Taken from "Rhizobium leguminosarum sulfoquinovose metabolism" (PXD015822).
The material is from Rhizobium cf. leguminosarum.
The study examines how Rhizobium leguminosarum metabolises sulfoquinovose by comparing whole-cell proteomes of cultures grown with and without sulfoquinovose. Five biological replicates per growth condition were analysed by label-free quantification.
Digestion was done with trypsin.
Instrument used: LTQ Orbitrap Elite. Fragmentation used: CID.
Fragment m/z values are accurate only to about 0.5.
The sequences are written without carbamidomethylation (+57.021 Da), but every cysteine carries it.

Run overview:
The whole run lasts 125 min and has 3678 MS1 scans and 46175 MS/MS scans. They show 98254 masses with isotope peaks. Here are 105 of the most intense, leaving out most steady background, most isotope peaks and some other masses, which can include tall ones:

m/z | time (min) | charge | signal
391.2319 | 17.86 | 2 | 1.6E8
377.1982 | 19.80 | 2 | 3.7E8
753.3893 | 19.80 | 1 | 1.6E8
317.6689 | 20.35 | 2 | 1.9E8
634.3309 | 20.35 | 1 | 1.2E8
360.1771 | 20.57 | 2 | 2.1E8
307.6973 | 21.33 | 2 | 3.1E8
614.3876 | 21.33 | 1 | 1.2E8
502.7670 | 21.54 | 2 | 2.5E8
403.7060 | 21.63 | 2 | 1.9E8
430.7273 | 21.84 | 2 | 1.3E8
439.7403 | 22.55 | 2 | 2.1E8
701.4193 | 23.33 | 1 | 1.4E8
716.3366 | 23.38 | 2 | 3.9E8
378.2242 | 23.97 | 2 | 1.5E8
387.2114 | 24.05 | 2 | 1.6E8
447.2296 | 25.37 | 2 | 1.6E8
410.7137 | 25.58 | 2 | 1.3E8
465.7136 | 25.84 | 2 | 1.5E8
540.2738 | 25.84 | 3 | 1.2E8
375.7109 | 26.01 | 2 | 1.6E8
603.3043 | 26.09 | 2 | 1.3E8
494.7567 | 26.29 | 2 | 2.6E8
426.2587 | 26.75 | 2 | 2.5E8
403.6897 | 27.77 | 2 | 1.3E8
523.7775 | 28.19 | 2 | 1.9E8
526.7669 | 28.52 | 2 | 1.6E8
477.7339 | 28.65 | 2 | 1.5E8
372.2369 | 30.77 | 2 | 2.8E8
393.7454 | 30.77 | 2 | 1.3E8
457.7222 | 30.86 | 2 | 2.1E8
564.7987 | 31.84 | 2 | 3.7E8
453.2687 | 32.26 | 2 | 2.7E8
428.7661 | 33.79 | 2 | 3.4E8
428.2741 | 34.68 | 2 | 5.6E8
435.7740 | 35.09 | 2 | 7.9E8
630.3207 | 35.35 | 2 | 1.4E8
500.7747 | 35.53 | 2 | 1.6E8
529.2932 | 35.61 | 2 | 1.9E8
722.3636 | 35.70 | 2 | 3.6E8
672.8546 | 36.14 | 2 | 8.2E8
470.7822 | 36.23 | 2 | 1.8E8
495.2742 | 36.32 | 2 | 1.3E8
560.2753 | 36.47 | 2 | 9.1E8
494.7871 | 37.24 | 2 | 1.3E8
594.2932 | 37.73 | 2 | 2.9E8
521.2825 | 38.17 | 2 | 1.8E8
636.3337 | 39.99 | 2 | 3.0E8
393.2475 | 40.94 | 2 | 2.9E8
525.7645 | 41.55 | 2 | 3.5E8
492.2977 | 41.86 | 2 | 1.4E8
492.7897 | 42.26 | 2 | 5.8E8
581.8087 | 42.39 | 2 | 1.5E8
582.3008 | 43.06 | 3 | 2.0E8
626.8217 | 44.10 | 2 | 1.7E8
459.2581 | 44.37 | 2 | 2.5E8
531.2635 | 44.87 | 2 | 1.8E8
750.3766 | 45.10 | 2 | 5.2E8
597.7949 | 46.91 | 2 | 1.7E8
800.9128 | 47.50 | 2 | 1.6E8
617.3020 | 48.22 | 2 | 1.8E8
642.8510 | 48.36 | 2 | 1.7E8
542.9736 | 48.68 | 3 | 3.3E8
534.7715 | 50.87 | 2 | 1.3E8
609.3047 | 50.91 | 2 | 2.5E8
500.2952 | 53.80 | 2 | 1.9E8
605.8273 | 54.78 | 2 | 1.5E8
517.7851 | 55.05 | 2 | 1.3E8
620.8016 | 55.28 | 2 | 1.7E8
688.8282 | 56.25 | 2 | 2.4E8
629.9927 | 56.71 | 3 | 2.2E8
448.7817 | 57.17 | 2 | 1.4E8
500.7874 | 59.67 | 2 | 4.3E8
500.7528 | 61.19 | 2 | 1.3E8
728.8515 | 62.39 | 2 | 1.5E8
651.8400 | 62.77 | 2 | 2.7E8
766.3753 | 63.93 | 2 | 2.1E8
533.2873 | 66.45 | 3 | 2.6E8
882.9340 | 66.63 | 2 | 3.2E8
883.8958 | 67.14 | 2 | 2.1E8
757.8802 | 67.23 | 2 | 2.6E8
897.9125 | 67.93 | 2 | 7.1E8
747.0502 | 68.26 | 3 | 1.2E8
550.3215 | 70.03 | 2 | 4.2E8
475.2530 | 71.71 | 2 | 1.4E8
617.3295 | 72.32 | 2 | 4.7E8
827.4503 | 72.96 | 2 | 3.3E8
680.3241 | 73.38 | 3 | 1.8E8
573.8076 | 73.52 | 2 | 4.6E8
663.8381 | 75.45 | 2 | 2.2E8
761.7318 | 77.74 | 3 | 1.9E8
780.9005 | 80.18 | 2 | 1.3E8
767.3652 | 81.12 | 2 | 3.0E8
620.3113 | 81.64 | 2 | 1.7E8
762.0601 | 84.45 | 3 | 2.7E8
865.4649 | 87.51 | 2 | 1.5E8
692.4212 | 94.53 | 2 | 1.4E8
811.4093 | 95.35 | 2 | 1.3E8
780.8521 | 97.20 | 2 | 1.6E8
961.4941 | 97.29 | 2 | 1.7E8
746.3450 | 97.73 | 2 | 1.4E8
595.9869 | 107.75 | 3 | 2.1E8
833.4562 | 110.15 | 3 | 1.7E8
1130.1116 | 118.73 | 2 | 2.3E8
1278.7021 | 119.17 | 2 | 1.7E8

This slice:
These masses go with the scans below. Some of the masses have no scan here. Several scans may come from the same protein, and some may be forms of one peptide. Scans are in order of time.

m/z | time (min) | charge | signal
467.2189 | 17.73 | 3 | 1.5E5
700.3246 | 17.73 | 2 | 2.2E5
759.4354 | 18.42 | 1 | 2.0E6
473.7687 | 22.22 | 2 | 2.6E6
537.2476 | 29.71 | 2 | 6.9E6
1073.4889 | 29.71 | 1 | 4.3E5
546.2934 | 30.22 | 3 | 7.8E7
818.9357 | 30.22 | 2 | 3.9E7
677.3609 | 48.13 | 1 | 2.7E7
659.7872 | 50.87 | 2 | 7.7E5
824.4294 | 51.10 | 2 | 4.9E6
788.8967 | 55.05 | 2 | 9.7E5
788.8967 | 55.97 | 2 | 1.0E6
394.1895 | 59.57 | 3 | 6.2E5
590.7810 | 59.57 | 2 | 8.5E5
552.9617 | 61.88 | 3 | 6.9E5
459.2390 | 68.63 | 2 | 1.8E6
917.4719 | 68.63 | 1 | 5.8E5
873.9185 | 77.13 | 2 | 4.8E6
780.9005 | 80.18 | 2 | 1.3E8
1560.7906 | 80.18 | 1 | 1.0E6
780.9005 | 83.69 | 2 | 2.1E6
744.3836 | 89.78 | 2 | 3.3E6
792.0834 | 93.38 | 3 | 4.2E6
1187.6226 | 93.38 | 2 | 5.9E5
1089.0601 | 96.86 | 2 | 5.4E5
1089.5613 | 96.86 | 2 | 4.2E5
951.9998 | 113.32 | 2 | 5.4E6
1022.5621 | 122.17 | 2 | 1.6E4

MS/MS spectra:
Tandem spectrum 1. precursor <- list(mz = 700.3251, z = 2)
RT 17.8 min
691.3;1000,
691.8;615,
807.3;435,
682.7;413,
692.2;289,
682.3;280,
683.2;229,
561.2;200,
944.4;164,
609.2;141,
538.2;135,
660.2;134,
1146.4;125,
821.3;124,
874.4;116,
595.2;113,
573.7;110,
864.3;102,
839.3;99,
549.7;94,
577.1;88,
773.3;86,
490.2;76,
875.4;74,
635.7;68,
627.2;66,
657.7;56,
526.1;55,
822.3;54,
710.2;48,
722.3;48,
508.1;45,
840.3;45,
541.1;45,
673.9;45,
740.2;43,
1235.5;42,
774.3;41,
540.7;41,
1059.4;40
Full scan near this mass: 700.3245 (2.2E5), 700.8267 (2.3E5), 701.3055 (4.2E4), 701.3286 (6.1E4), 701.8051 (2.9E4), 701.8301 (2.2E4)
Candidate: EGDSHTLVANNDK
Estimated confidence: 0.99
Alternatives: n/a
Peak assignments:
mz,ion
490.2,y4
561.2,y5
660.2,y6
773.3,y7
874.4,y8
549.7,y10^2+
635.7,y12^2+
526.1,b5
627.2,b6
740.2,b7
839.3,b8
540.7,y10-18^2+
508.1,b5-18
609.2,b6-18
722.3,b7-18
821.3,b8-18
1235.5,b12-18
691.3,prec-18^2+
774.3,y7 iso1
840.3,b8 iso1
875.4,y8 iso1

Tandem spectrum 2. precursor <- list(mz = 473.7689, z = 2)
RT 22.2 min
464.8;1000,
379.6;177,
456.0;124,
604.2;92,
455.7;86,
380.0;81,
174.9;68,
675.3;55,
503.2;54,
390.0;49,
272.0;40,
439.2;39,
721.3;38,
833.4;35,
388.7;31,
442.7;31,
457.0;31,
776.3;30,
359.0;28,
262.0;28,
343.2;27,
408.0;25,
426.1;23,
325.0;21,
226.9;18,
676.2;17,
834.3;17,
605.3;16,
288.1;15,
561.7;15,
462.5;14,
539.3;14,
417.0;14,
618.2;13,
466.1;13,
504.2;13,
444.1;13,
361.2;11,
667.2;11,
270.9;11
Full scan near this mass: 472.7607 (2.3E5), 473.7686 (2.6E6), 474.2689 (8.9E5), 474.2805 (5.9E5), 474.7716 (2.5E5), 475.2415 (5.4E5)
Candidate: IGTATIQSR
Estimated confidence: 0.99
Alternatives: n/a
Peak assignments:
mz,ion
174.9,y1
262.0,y2
390.0,y3
503.2,y4
604.2,y5
675.3,y6
776.3,y7
388.7,y7^2+
833.4,y8
272.0,b3
343.2,b4
444.1,b5
379.6,y7-18^2+
325.0,b4-18
426.1,b5-18
464.8,prec-18^2+
504.2,y4 iso1
605.3,y5 iso1
676.2,y6 iso1
834.3,y8 iso1

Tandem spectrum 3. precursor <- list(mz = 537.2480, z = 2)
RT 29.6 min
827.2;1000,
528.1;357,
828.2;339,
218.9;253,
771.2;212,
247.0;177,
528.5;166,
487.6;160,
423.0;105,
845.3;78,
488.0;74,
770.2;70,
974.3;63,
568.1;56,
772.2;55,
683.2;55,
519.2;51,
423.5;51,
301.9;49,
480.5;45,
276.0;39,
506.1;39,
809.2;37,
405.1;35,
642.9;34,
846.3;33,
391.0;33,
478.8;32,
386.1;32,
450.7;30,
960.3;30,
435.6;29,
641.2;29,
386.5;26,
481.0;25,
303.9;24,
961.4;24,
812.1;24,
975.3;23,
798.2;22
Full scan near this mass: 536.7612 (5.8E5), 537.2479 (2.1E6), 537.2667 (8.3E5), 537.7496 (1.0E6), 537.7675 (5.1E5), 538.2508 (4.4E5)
Candidate: VFGSDYETR
Estimated confidence: 0.99
Alternatives: n/a
Peak assignments:
mz,ion
405.1,y3
568.1,y4
683.2,y5
827.2,y7
974.3,y8
487.6,y8^2+
247.0,b2
303.9,b3
391.0,b4
506.1,b5
798.2,b7
809.2,y7-18
488.0,b5-18
218.9,a2
641.2,a6
528.1,prec-18^2+
828.2,y7 iso1
975.3,y8 iso1

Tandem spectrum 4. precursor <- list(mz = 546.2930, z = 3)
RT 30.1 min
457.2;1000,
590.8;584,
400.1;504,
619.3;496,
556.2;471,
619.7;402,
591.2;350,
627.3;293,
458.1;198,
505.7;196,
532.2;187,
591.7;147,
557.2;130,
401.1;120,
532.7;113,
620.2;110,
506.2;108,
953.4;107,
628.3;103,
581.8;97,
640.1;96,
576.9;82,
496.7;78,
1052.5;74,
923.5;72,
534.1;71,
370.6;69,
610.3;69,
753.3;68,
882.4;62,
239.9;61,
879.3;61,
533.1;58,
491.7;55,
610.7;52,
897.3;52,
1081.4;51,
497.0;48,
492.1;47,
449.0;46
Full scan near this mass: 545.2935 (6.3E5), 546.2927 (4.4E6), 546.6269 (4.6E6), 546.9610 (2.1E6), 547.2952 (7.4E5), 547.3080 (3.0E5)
Candidate: EKPQEGEVIAVGPGAR
Estimated confidence: 0.90
Alternatives: n/a
Peak assignments:
mz,ion
400.1,y4
457.2,y5
556.2,y6
627.3,y7
370.6,y8^2+
897.3,b8
449.0,b8^2+
505.7,b9^2+
1081.4,b10
590.8,b11^2+
619.3,b12^2+
879.3,b8-18
496.7,b9-18^2+
532.2,b10-18^2+
581.8,b11-18^2+
401.1,y4 iso1
458.1,y5 iso1
557.2,y6 iso1
628.3,y7 iso1

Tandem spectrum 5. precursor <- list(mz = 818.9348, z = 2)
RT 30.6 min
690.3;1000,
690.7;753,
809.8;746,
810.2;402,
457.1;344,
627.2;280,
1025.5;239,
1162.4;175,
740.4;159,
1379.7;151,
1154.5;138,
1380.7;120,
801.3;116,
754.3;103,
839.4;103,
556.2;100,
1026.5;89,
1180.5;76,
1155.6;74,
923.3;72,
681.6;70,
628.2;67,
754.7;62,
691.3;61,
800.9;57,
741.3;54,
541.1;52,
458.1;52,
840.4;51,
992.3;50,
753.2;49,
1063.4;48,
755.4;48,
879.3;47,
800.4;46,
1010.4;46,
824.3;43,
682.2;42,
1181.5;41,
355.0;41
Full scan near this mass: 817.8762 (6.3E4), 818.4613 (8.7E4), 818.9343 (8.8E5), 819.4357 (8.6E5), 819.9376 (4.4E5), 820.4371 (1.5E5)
The same neutral mass as scan 4, at another charge and at about the same time. Recurring here: scan 4's y5, y6 and y7.
Candidate: EKPQEGEVIAVGPGAR
Estimated confidence: 0.99
Alternatives: n/a
Peak assignments:
mz,ion
457.1,y5
556.2,y6
627.2,y7
740.4,y8
839.4,y9
1025.5,y11
1154.5,y12
1379.7,y14
690.3,y14^2+
754.3,y15^2+
355.0,b3
1010.4,b9
1180.5,b11
879.3,b8-18
992.3,b9-18
1063.4,b10-18
1162.4,b11-18
809.8,prec-18^2+
458.1,y5 iso1
628.2,y7 iso1
741.3,y8 iso1
840.4,y9 iso1
1026.5,y11 iso1
1155.6,y12 iso1
1181.5,b11 iso1
1380.7,y14 iso1

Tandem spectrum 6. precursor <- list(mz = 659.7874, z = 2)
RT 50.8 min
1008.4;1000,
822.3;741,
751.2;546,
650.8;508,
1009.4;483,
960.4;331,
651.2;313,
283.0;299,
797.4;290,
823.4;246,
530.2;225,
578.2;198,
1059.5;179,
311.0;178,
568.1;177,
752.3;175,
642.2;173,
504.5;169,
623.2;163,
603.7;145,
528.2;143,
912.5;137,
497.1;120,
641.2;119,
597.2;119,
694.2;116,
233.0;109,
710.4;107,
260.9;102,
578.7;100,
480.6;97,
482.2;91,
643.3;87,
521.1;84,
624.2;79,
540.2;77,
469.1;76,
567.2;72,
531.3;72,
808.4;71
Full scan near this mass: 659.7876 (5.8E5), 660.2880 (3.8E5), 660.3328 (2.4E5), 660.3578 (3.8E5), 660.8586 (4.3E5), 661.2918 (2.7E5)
Candidate: YFN[Deamidated]AAGADFEGR
Estimated confidence: 0.95
Alternatives: n/a
Peak assignments:
mz,ion
623.2,y5
694.2,y6
751.2,y7
822.3,y8
1008.4,y10
504.5,y10^2+
578.2,y11^2+
311.0,b2
497.1,b4
568.1,b5
283.0,a2
469.1,a4
540.2,a5
597.2,a6
650.8,prec-18^2+
624.2,y5 iso1
752.3,y7 iso1
823.4,y8 iso1
1009.4,y10 iso1

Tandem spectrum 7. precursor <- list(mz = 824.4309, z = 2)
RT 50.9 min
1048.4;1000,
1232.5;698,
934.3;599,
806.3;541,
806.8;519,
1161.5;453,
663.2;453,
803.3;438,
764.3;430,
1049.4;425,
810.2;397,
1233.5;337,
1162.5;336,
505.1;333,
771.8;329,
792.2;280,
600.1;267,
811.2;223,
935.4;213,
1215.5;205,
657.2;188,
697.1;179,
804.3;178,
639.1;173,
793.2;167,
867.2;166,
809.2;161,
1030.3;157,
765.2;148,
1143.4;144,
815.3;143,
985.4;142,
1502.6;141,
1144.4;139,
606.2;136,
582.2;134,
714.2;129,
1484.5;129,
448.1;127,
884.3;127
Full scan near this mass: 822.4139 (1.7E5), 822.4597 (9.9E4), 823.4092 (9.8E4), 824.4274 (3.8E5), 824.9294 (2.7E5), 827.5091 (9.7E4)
Candidate: GGDSVALNLGTGTGTTVK
Estimated confidence: 0.99
Alternatives: n/a
Peak assignments:
mz,ion
448.1,y4
505.1,y5
606.2,y6
663.2,y7
764.3,y8
934.3,y10
1048.4,y11
1161.5,y12
1232.5,y13
600.1,b7
714.2,b8
884.3,b10
985.4,b11
1143.4,b13
1030.3,y11-18
1215.5,y13-17
657.2,y14-18^2+
582.2,b7-18
697.1,b8-17
809.2,b9-18
810.2,b9-17
867.2,b10-17
1484.5,b17-17
815.3,prec-18^2+
765.2,y8 iso1
811.2,b9-17 iso1
935.4,y10 iso1
1049.4,y11 iso1
1162.5,y12 iso1
1233.5,y13 iso1

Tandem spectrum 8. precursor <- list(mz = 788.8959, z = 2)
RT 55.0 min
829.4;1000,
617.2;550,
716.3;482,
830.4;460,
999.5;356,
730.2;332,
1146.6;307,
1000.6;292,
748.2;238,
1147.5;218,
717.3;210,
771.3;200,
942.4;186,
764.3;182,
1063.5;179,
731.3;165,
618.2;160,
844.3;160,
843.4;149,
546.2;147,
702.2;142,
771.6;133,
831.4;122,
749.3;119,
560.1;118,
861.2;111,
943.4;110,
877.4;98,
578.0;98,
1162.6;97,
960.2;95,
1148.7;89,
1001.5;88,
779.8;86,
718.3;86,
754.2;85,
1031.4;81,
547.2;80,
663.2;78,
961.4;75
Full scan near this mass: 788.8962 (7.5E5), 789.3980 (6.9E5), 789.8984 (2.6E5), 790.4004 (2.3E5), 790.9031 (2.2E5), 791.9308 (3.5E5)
Candidate: ESDVM[Oxidation]GIIVAQAAEK
Estimated confidence: 0.99
Alternatives: n/a
Peak assignments:
mz,ion
546.2,y5
716.3,y7
829.4,y8
942.4,y9
999.5,y10
1146.6,y11
578.0,b5
748.2,b7
861.2,b8
960.2,b9
1031.4,b10
560.1,b5-18
730.2,b7-18
843.4,b8-18
617.2,y6 or b6-18
779.8,prec-18^2+
717.3,y7 iso1
731.3,b7-18 iso1
749.3,b7 iso1
830.4,y8 iso1
943.4,y9 iso1
1147.5,y11 iso1

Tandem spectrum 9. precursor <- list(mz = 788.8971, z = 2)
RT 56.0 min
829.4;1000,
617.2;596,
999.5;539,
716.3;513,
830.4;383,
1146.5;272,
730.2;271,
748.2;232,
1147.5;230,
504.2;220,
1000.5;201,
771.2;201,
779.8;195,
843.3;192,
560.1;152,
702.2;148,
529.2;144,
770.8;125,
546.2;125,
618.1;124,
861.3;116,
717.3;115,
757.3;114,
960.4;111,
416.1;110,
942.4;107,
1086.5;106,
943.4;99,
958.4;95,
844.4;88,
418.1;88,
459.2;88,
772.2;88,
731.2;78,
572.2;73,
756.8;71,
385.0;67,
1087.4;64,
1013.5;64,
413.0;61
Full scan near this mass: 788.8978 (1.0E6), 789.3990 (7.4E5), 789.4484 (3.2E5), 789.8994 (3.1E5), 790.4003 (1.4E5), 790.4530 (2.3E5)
Same precursor as scan 8. Shared peaks include scan 8's b7, b8, b9, y5, y7, y8, y10 and y11.
Candidate: ESDVM[Oxidation]GIIVAQAAEK
Estimated confidence: 0.99
Alternatives: n/a
Peak assignments:
mz,ion
418.1,y4
546.2,y5
617.2,y6
716.3,y7
829.4,y8
999.5,y10
1146.5,y11
748.2,b7
861.3,b8
960.4,b9
529.2,y5-17
413.0,b4-18
560.1,b5-18
730.2,b7-18
843.3,b8-18
1013.5,b10-18
942.4,y9 or b9-18
779.8,prec-18^2+
618.1,y6 iso1
717.3,y7 iso1
731.2,b7-18 iso1
830.4,y8 iso1
844.4,b8-18 iso1
1000.5,y10 iso1
1147.5,y11 iso1

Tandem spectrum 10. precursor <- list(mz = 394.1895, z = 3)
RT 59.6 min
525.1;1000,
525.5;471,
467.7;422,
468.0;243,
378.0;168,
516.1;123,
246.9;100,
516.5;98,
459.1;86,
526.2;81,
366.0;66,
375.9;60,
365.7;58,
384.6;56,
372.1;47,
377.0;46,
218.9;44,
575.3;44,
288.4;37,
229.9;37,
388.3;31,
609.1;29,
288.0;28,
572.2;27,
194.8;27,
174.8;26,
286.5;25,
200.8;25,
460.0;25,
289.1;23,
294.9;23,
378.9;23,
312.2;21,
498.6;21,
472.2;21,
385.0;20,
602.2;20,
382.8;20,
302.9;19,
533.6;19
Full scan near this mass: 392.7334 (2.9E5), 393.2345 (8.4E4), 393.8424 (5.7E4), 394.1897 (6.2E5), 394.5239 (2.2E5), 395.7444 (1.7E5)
Candidate: MDGFSAIFHR
Estimated confidence: 0.99
Alternatives: n/a
Peak assignments:
mz,ion
459.1,y3
572.2,y4
365.7,y6^2+
467.7,y8^2+
525.1,y9^2+
246.9,b2
609.1,b6
516.1,y9-18^2+
460.0,y3 iso1

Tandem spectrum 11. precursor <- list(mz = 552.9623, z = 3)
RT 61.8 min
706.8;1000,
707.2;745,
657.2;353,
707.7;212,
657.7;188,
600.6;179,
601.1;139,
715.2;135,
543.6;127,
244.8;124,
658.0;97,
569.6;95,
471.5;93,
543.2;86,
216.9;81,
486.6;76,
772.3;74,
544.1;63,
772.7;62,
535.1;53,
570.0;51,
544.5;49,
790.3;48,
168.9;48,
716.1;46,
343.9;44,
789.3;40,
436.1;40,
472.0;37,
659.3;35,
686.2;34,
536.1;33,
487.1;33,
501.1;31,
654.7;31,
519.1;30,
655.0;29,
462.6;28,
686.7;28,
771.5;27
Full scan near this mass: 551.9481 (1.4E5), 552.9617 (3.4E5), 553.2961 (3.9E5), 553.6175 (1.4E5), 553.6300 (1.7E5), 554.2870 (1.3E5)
Candidate: LMVLDLTRPDAEQR
Estimated confidence: 0.99
Alternatives: n/a
Peak assignments:
mz,ion
715.2,y6
543.6,y9^2+
600.6,y10^2+
657.2,y11^2+
706.8,y12^2+
772.3,y13^2+
716.1,y6 iso1

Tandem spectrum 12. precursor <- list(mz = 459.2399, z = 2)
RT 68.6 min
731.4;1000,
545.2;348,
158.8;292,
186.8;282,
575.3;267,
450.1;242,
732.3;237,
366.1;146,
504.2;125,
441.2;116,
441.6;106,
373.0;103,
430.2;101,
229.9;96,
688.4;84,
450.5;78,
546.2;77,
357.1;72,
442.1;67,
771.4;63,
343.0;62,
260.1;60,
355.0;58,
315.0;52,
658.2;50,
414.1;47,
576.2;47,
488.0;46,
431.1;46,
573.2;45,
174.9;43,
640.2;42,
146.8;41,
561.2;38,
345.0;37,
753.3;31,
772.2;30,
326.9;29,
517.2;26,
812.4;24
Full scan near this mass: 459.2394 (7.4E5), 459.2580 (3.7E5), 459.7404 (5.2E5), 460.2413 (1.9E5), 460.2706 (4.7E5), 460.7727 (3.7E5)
Candidate: DAWDGILK
Estimated confidence: 0.99
Alternatives: n/a
Peak assignments:
mz,ion
260.1,y2
430.2,y4
545.2,y5
731.4,y6
366.1,y6^2+
186.8,b2
373.0,b3
488.0,b4
658.2,b6
771.4,b7
355.0,b3-18
640.2,b6-18
753.3,b7-18
345.0,a3
517.2,a5
450.1,prec-18^2+
546.2,y5 iso1
732.3,y6 iso1
772.2,b7 iso1

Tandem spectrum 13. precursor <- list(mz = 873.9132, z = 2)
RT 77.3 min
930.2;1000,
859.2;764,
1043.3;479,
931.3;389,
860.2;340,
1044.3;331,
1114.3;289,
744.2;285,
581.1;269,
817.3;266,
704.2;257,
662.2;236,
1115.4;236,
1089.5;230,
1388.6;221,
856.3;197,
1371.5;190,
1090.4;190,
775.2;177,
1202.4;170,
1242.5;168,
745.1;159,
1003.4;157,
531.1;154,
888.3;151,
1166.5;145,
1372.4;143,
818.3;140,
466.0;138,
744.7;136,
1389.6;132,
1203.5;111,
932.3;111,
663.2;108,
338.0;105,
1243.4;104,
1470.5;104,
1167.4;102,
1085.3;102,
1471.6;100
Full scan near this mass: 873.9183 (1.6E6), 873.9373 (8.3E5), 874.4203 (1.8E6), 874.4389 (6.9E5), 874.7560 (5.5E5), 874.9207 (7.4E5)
Candidate: YIVEQALADYDQYR
Estimated confidence: 0.90
Alternatives: n/a
Peak assignments:
mz,ion
338.0,y2
581.1,y4
744.2,y5
859.2,y6
930.2,y7
1043.3,y8
1114.3,y9
1242.5,y10
1371.5,y11
1470.5,y12
704.2,b6
817.3,b7
888.3,b8
1003.4,b9
1166.5,b10
466.0,y3 or y7^2+
818.3,b7 iso1
860.2,y6 iso1
931.3,y7 iso1
1044.3,y8 iso1
1115.4,y9 iso1
1167.4,b10 iso1
1243.4,y10 iso1
1372.4,y11 iso1
1471.6,y12 iso1

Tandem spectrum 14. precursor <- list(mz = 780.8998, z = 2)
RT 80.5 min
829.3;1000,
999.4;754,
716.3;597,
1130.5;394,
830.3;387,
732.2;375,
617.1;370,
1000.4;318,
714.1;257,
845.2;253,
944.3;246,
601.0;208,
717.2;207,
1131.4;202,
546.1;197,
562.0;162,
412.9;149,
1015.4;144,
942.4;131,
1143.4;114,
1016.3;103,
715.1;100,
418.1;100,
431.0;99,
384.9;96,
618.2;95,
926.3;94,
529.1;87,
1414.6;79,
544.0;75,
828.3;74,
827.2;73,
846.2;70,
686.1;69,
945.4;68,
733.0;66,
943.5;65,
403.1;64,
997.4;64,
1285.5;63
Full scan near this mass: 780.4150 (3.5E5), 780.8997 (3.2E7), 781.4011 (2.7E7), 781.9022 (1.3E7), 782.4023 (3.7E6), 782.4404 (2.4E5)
Compared with scan 8, this peptide measures about 15.99 Da lighter. Shared peaks include that scan's y5, y7, y8, y9 and y10. Shifted by that mass: that scan's b5 to 562.0, b7 to 732.2, b8 to 845.2, b9 to 944.3, b10 to 1015.4.
Candidate: ESDVMGIIVAQAAEK
Estimated confidence: 0.99
Alternatives: n/a
Peak assignments:
mz,ion
418.1,y4
546.1,y5
617.1,y6
716.3,y7
829.3,y8
942.4,y9
999.4,y10
1130.5,y11
431.0,b4
562.0,b5
732.2,b7
845.2,b8
944.3,b9
1015.4,b10
1143.4,b11
1285.5,b13
529.1,y5-17
412.9,b4-18
544.0,b5-18
601.0,b6-18
714.1,b7-18
827.2,b8-18
828.3,b8-17
926.3,b9-18
997.4,b10-18
403.1,a4
618.2,y6 iso1
715.1,b7-18 iso1
717.2,y7 iso1
733.0,b7 iso1
830.3,y8 iso1
846.2,b8 iso1
943.5,y9 iso1
945.4,b9 iso1
1000.4,y10 iso1
1016.3,b10 iso1
1131.4,y11 iso1

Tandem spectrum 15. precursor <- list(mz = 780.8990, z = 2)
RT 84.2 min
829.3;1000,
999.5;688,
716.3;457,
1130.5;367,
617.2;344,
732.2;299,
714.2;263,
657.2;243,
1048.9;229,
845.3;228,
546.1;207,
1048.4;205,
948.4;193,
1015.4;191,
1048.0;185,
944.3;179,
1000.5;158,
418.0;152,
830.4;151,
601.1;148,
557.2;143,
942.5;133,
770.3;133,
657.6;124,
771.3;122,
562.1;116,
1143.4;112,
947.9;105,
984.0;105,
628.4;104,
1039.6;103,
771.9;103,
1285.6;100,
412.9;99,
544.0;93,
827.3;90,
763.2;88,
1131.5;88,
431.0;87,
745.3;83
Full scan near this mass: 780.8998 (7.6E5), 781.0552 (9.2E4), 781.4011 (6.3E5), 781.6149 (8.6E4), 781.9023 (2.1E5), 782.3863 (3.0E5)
The same precursor as scan 14, but 4 min later. Recurring here: scan 14's y4, y5, y6, y7, y8, y9, y10 and y11.
Candidate: ESDVMGIIVAQAAEK
Estimated confidence: 0.99
Alternatives: n/a
Peak assignments:
mz,ion
418.0,y4
546.1,y5
617.2,y6
716.3,y7
829.3,y8
942.5,y9
999.5,y10
1130.5,y11
431.0,b4
562.1,b5
732.2,b7
845.3,b8
944.3,b9
1015.4,b10
1143.4,b11
1285.6,b13
544.0,b5-18
601.1,b6-18
714.2,b7-18
827.3,b8-18
771.9,prec-18^2+
830.4,y8 iso1
1000.5,y10 iso1
1131.5,y11 iso1

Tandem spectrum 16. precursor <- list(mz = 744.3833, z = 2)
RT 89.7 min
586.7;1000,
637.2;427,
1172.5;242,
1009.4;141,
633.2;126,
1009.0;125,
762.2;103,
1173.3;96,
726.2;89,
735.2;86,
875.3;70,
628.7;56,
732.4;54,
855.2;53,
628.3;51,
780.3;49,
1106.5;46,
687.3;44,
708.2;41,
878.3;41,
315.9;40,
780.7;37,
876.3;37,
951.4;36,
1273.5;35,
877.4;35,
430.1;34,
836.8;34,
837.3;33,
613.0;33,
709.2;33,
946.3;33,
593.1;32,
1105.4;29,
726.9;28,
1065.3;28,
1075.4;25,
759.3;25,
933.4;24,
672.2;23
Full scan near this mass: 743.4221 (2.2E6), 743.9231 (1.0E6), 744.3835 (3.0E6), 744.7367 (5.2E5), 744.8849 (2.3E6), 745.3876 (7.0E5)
Candidate: DVTPEALEPLFEK
Estimated confidence: 0.99
Alternatives: n/a
Peak assignments:
mz,ion
633.2,y5
762.2,y6
875.3,y7
946.3,y8
1075.4,y9
1172.5,y10
586.7,y10^2+
1273.5,y11
637.2,y11^2+
315.9,b3
613.0,b6
726.2,b7
855.2,b8
1065.3,b10
708.2,b7-18
837.3,b8-18
735.2,prec-18^2+
876.3,y7 iso1
1173.3,y10 iso1

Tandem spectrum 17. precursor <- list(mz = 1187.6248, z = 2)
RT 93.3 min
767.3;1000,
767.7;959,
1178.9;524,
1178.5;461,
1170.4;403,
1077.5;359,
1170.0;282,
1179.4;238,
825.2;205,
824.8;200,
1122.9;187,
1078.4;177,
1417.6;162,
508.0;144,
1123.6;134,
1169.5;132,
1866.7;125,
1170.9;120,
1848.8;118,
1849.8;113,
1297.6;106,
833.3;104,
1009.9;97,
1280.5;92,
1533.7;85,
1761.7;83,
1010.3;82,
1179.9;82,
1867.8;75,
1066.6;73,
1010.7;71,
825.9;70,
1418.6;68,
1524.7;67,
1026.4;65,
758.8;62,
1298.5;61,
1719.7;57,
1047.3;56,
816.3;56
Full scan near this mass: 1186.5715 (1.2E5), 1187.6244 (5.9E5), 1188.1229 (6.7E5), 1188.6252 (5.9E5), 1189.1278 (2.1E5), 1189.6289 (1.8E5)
Candidate: ELLGAIEDVSNRPFPVEYIGR
Estimated confidence: 0.90
Alternatives: n/a
Peak assignments:
mz,ion
508.0,y4
833.3,y7
1077.5,y9
1533.7,y13
767.3,y13^2+
825.2,y14^2+
1009.9,y18^2+
1066.6,y19^2+
1122.9,y20^2+
1297.6,b12
1866.7,b17
816.3,y7-17
1417.6,y12-17
1280.5,b12-17
1524.7,b14-17
1719.7,b16-18
1848.8,b17-18
1178.9,prec-18^2+
1078.4,y9 iso1
1298.5,b12 iso1
1418.6,y12-17 iso1
1867.8,b17 iso1

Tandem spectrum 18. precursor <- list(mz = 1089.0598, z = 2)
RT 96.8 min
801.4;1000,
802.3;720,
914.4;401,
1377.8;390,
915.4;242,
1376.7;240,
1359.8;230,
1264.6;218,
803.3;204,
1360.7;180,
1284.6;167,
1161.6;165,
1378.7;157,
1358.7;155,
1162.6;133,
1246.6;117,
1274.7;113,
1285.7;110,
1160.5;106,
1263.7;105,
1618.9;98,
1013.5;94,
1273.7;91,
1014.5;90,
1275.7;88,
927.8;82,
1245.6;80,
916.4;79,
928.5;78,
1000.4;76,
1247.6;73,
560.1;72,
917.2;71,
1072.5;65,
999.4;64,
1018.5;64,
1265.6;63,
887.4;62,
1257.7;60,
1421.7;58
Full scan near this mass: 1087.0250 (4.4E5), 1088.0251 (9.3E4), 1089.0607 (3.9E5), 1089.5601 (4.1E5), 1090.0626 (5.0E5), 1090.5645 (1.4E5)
Candidate: ATAGVANATFIFVLPGSPGACR
Estimated confidence: 0.90
Alternatives: n/a
Peak assignments:
mz,ion
560.1,y5
801.4,y8
914.4,y9
1013.5,y10
1160.5,y11
1273.7,y12
1263.7,b13
1376.7,b14
887.4,b10-17
999.4,b11-18
1000.4,b11-17
1245.6,b13-18
1246.6,b13-17
1358.7,b14-18
1359.8,b14-17
915.4,y9 iso1
1247.6,b13-17 iso1
1360.7,b14-17 iso1

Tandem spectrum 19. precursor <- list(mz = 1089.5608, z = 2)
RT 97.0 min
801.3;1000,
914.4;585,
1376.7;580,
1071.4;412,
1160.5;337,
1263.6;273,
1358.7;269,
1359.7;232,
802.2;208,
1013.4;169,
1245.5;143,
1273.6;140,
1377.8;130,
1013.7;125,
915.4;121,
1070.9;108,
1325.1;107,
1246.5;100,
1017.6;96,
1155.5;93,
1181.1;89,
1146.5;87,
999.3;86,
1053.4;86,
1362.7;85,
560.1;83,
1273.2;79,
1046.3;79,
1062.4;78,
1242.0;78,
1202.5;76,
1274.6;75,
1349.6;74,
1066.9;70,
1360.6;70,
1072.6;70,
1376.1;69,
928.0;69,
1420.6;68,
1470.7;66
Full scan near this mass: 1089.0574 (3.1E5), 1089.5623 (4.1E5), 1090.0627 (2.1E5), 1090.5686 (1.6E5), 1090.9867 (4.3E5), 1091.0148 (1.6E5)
Candidate: ATAGVANATFIFVLPGSPGACR at M+1
Estimated confidence: 0.90
Alternatives: n/a
Peak assignments:
mz,ion
801.3,y8
914.4,y9
1013.4,y10
1160.5,y11
1273.6,y12
1420.6,y13
1053.4,y21^2+
1017.6,b11
1263.6,b13
1376.7,b14
1146.5,b12-18
1358.7,b14-18
802.2,y8 iso1
915.4,y9 iso1
1274.6,y12 iso1
1377.8,b14 iso1

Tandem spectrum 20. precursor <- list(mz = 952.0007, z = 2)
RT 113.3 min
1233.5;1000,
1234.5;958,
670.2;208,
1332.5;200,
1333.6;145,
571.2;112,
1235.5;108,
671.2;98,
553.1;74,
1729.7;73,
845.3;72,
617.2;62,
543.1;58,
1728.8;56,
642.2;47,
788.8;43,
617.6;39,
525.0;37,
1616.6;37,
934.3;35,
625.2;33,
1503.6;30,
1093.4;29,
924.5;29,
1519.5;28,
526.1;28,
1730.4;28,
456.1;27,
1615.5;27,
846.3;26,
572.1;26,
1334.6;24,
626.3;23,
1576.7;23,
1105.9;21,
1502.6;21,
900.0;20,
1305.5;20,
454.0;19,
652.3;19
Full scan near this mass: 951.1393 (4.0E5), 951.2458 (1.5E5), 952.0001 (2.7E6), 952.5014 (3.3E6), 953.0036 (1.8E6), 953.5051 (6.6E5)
Candidate: DVLGWVPQYDLSEIIR
Estimated confidence: 0.99
Alternatives: n/a
Peak assignments:
mz,ion
617.2,y5
845.3,y7
1233.5,y10
1332.5,y11
788.8,y13^2+
571.2,b5
670.2,b6
1502.6,b13
1728.8,b15
553.1,b5-18
652.3,b6-18
543.1,a5
642.2,a6
572.1,b5 iso1
671.2,b6 iso1
846.3,y7 iso1
1234.5,y10 iso1
1333.6,y11 iso1
1729.7,b15 iso1

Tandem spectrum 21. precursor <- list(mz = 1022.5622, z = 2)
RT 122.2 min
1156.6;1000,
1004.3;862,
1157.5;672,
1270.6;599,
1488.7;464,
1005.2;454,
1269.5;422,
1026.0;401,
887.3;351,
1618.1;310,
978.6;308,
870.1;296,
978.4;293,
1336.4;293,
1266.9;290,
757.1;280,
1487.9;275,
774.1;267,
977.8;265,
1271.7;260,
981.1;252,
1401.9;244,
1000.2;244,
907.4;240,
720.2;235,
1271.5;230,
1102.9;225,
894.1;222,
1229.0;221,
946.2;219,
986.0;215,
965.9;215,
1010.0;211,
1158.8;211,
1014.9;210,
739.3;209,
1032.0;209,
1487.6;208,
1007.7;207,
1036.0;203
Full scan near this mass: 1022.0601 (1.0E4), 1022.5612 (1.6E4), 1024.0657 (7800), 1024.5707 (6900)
Candidate: no confident match

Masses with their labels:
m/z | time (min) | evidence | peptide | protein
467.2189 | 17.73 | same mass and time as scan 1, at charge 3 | EGDSHTLVANNDK | UDP-glucose 4-epimerase (A0A154IRP2)
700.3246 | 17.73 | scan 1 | EGDSHTLVANNDK | UDP-glucose 4-epimerase (A0A154IRP2)
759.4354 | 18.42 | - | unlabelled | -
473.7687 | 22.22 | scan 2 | IGTATIQSR | Molybdenum cofactor biosynthesis protein B (A0A1L3ZC07)
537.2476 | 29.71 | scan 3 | VFGSDYETR | UDP-glucose 4-epimerase (A0A154IRP2)
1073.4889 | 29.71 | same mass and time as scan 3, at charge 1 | VFGSDYETR | UDP-glucose 4-epimerase (A0A154IRP2)
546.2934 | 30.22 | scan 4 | EKPQEGEVIAVGPGAR | groES
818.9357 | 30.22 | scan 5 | EKPQEGEVIAVGPGAR | groES
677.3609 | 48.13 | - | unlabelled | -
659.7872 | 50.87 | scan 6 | YFN[Deamidated]AAGADFEGR | UDP-glucose 4-epimerase (A0A154IRP2)
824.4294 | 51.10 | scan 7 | GGDSVALNLGTGTGTTVK | UDP-glucose 4-epimerase (A0A154IRP2)
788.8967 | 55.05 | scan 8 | ESDVM[Oxidation]GIIVAQAAEK | groES
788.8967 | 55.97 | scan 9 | ESDVM[Oxidation]GIIVAQAAEK | groES
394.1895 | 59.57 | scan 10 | MDGFSAIFHR | Molybdenum cofactor biosynthesis protein B (A0A1L3ZC07)
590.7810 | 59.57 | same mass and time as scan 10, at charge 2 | MDGFSAIFHR | Molybdenum cofactor biosynthesis protein B (A0A1L3ZC07)
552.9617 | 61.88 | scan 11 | LMVLDLTRPDAEQR | Peptidase (A0A154IIU8)
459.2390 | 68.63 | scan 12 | DAWDGILK | Molybdenum cofactor biosynthesis protein B (A0A1L3ZC07)
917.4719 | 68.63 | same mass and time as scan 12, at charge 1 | DAWDGILK | Molybdenum cofactor biosynthesis protein B (A0A1L3ZC07)
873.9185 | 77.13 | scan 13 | YIVEQALADYDQYR | UDP-glucose 4-epimerase (A0A154IRP2)
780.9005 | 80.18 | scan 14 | ESDVMGIIVAQAAEK | groES
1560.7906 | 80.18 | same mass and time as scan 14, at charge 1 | ESDVMGIIVAQAAEK | groES
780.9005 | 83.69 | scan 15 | ESDVMGIIVAQAAEK | groES
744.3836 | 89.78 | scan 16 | DVTPEALEPLFEK | Molybdenum cofactor biosynthesis protein B (A0A1L3ZC07)
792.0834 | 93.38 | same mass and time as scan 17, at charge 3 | ELLGAIEDVSNRPFPVEYIGR | UDP-glucose 4-epimerase (A0A154IRP2)
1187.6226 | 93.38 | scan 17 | ELLGAIEDVSNRPFPVEYIGR | UDP-glucose 4-epimerase (A0A154IRP2)
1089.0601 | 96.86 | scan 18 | ATAGVANATFIFVLPGSPGACR | Molybdenum cofactor biosynthesis protein B (A0A1L3ZC07)
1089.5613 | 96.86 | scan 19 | ATAGVANATFIFVLPGSPGACR at M+1 | Molybdenum cofactor biosynthesis protein B (A0A1L3ZC07)
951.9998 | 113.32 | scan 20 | DVLGWVPQYDLSEIIR | UDP-glucose 4-epimerase (A0A154IRP2)
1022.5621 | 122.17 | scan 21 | unlabelled | -

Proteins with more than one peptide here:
- Scans 1, 3, 6, 7, 13, 17 and 20: 7 peptides of UDP-glucose 4-epimerase (A4A59_07155, A0A154IRP2, Rhizobium leguminosarum). These scans cover residues 148-161, 170-181, 209-217, 245-283, 285-297 and 300-315 of its 327 residues.
- Scans 2, 10, 12, 16, 18 and 19: 5 peptides of Molybdenum cofactor biosynthesis protein B (BMW22_17030, A0A1L3ZC07, Rhizobium leguminosarum). These scans cover residues 87-99, 101-110 and 116-154 of its 183 residues.
- Scans 4, 5, 8, 9, 14 and 15: 2 peptides of Co-chaperonin GroES (groES, A0A7Y2W5B8, Rhizobium laguerreae). These scans cover residues 33-48 and 87-101 of its 104 residues.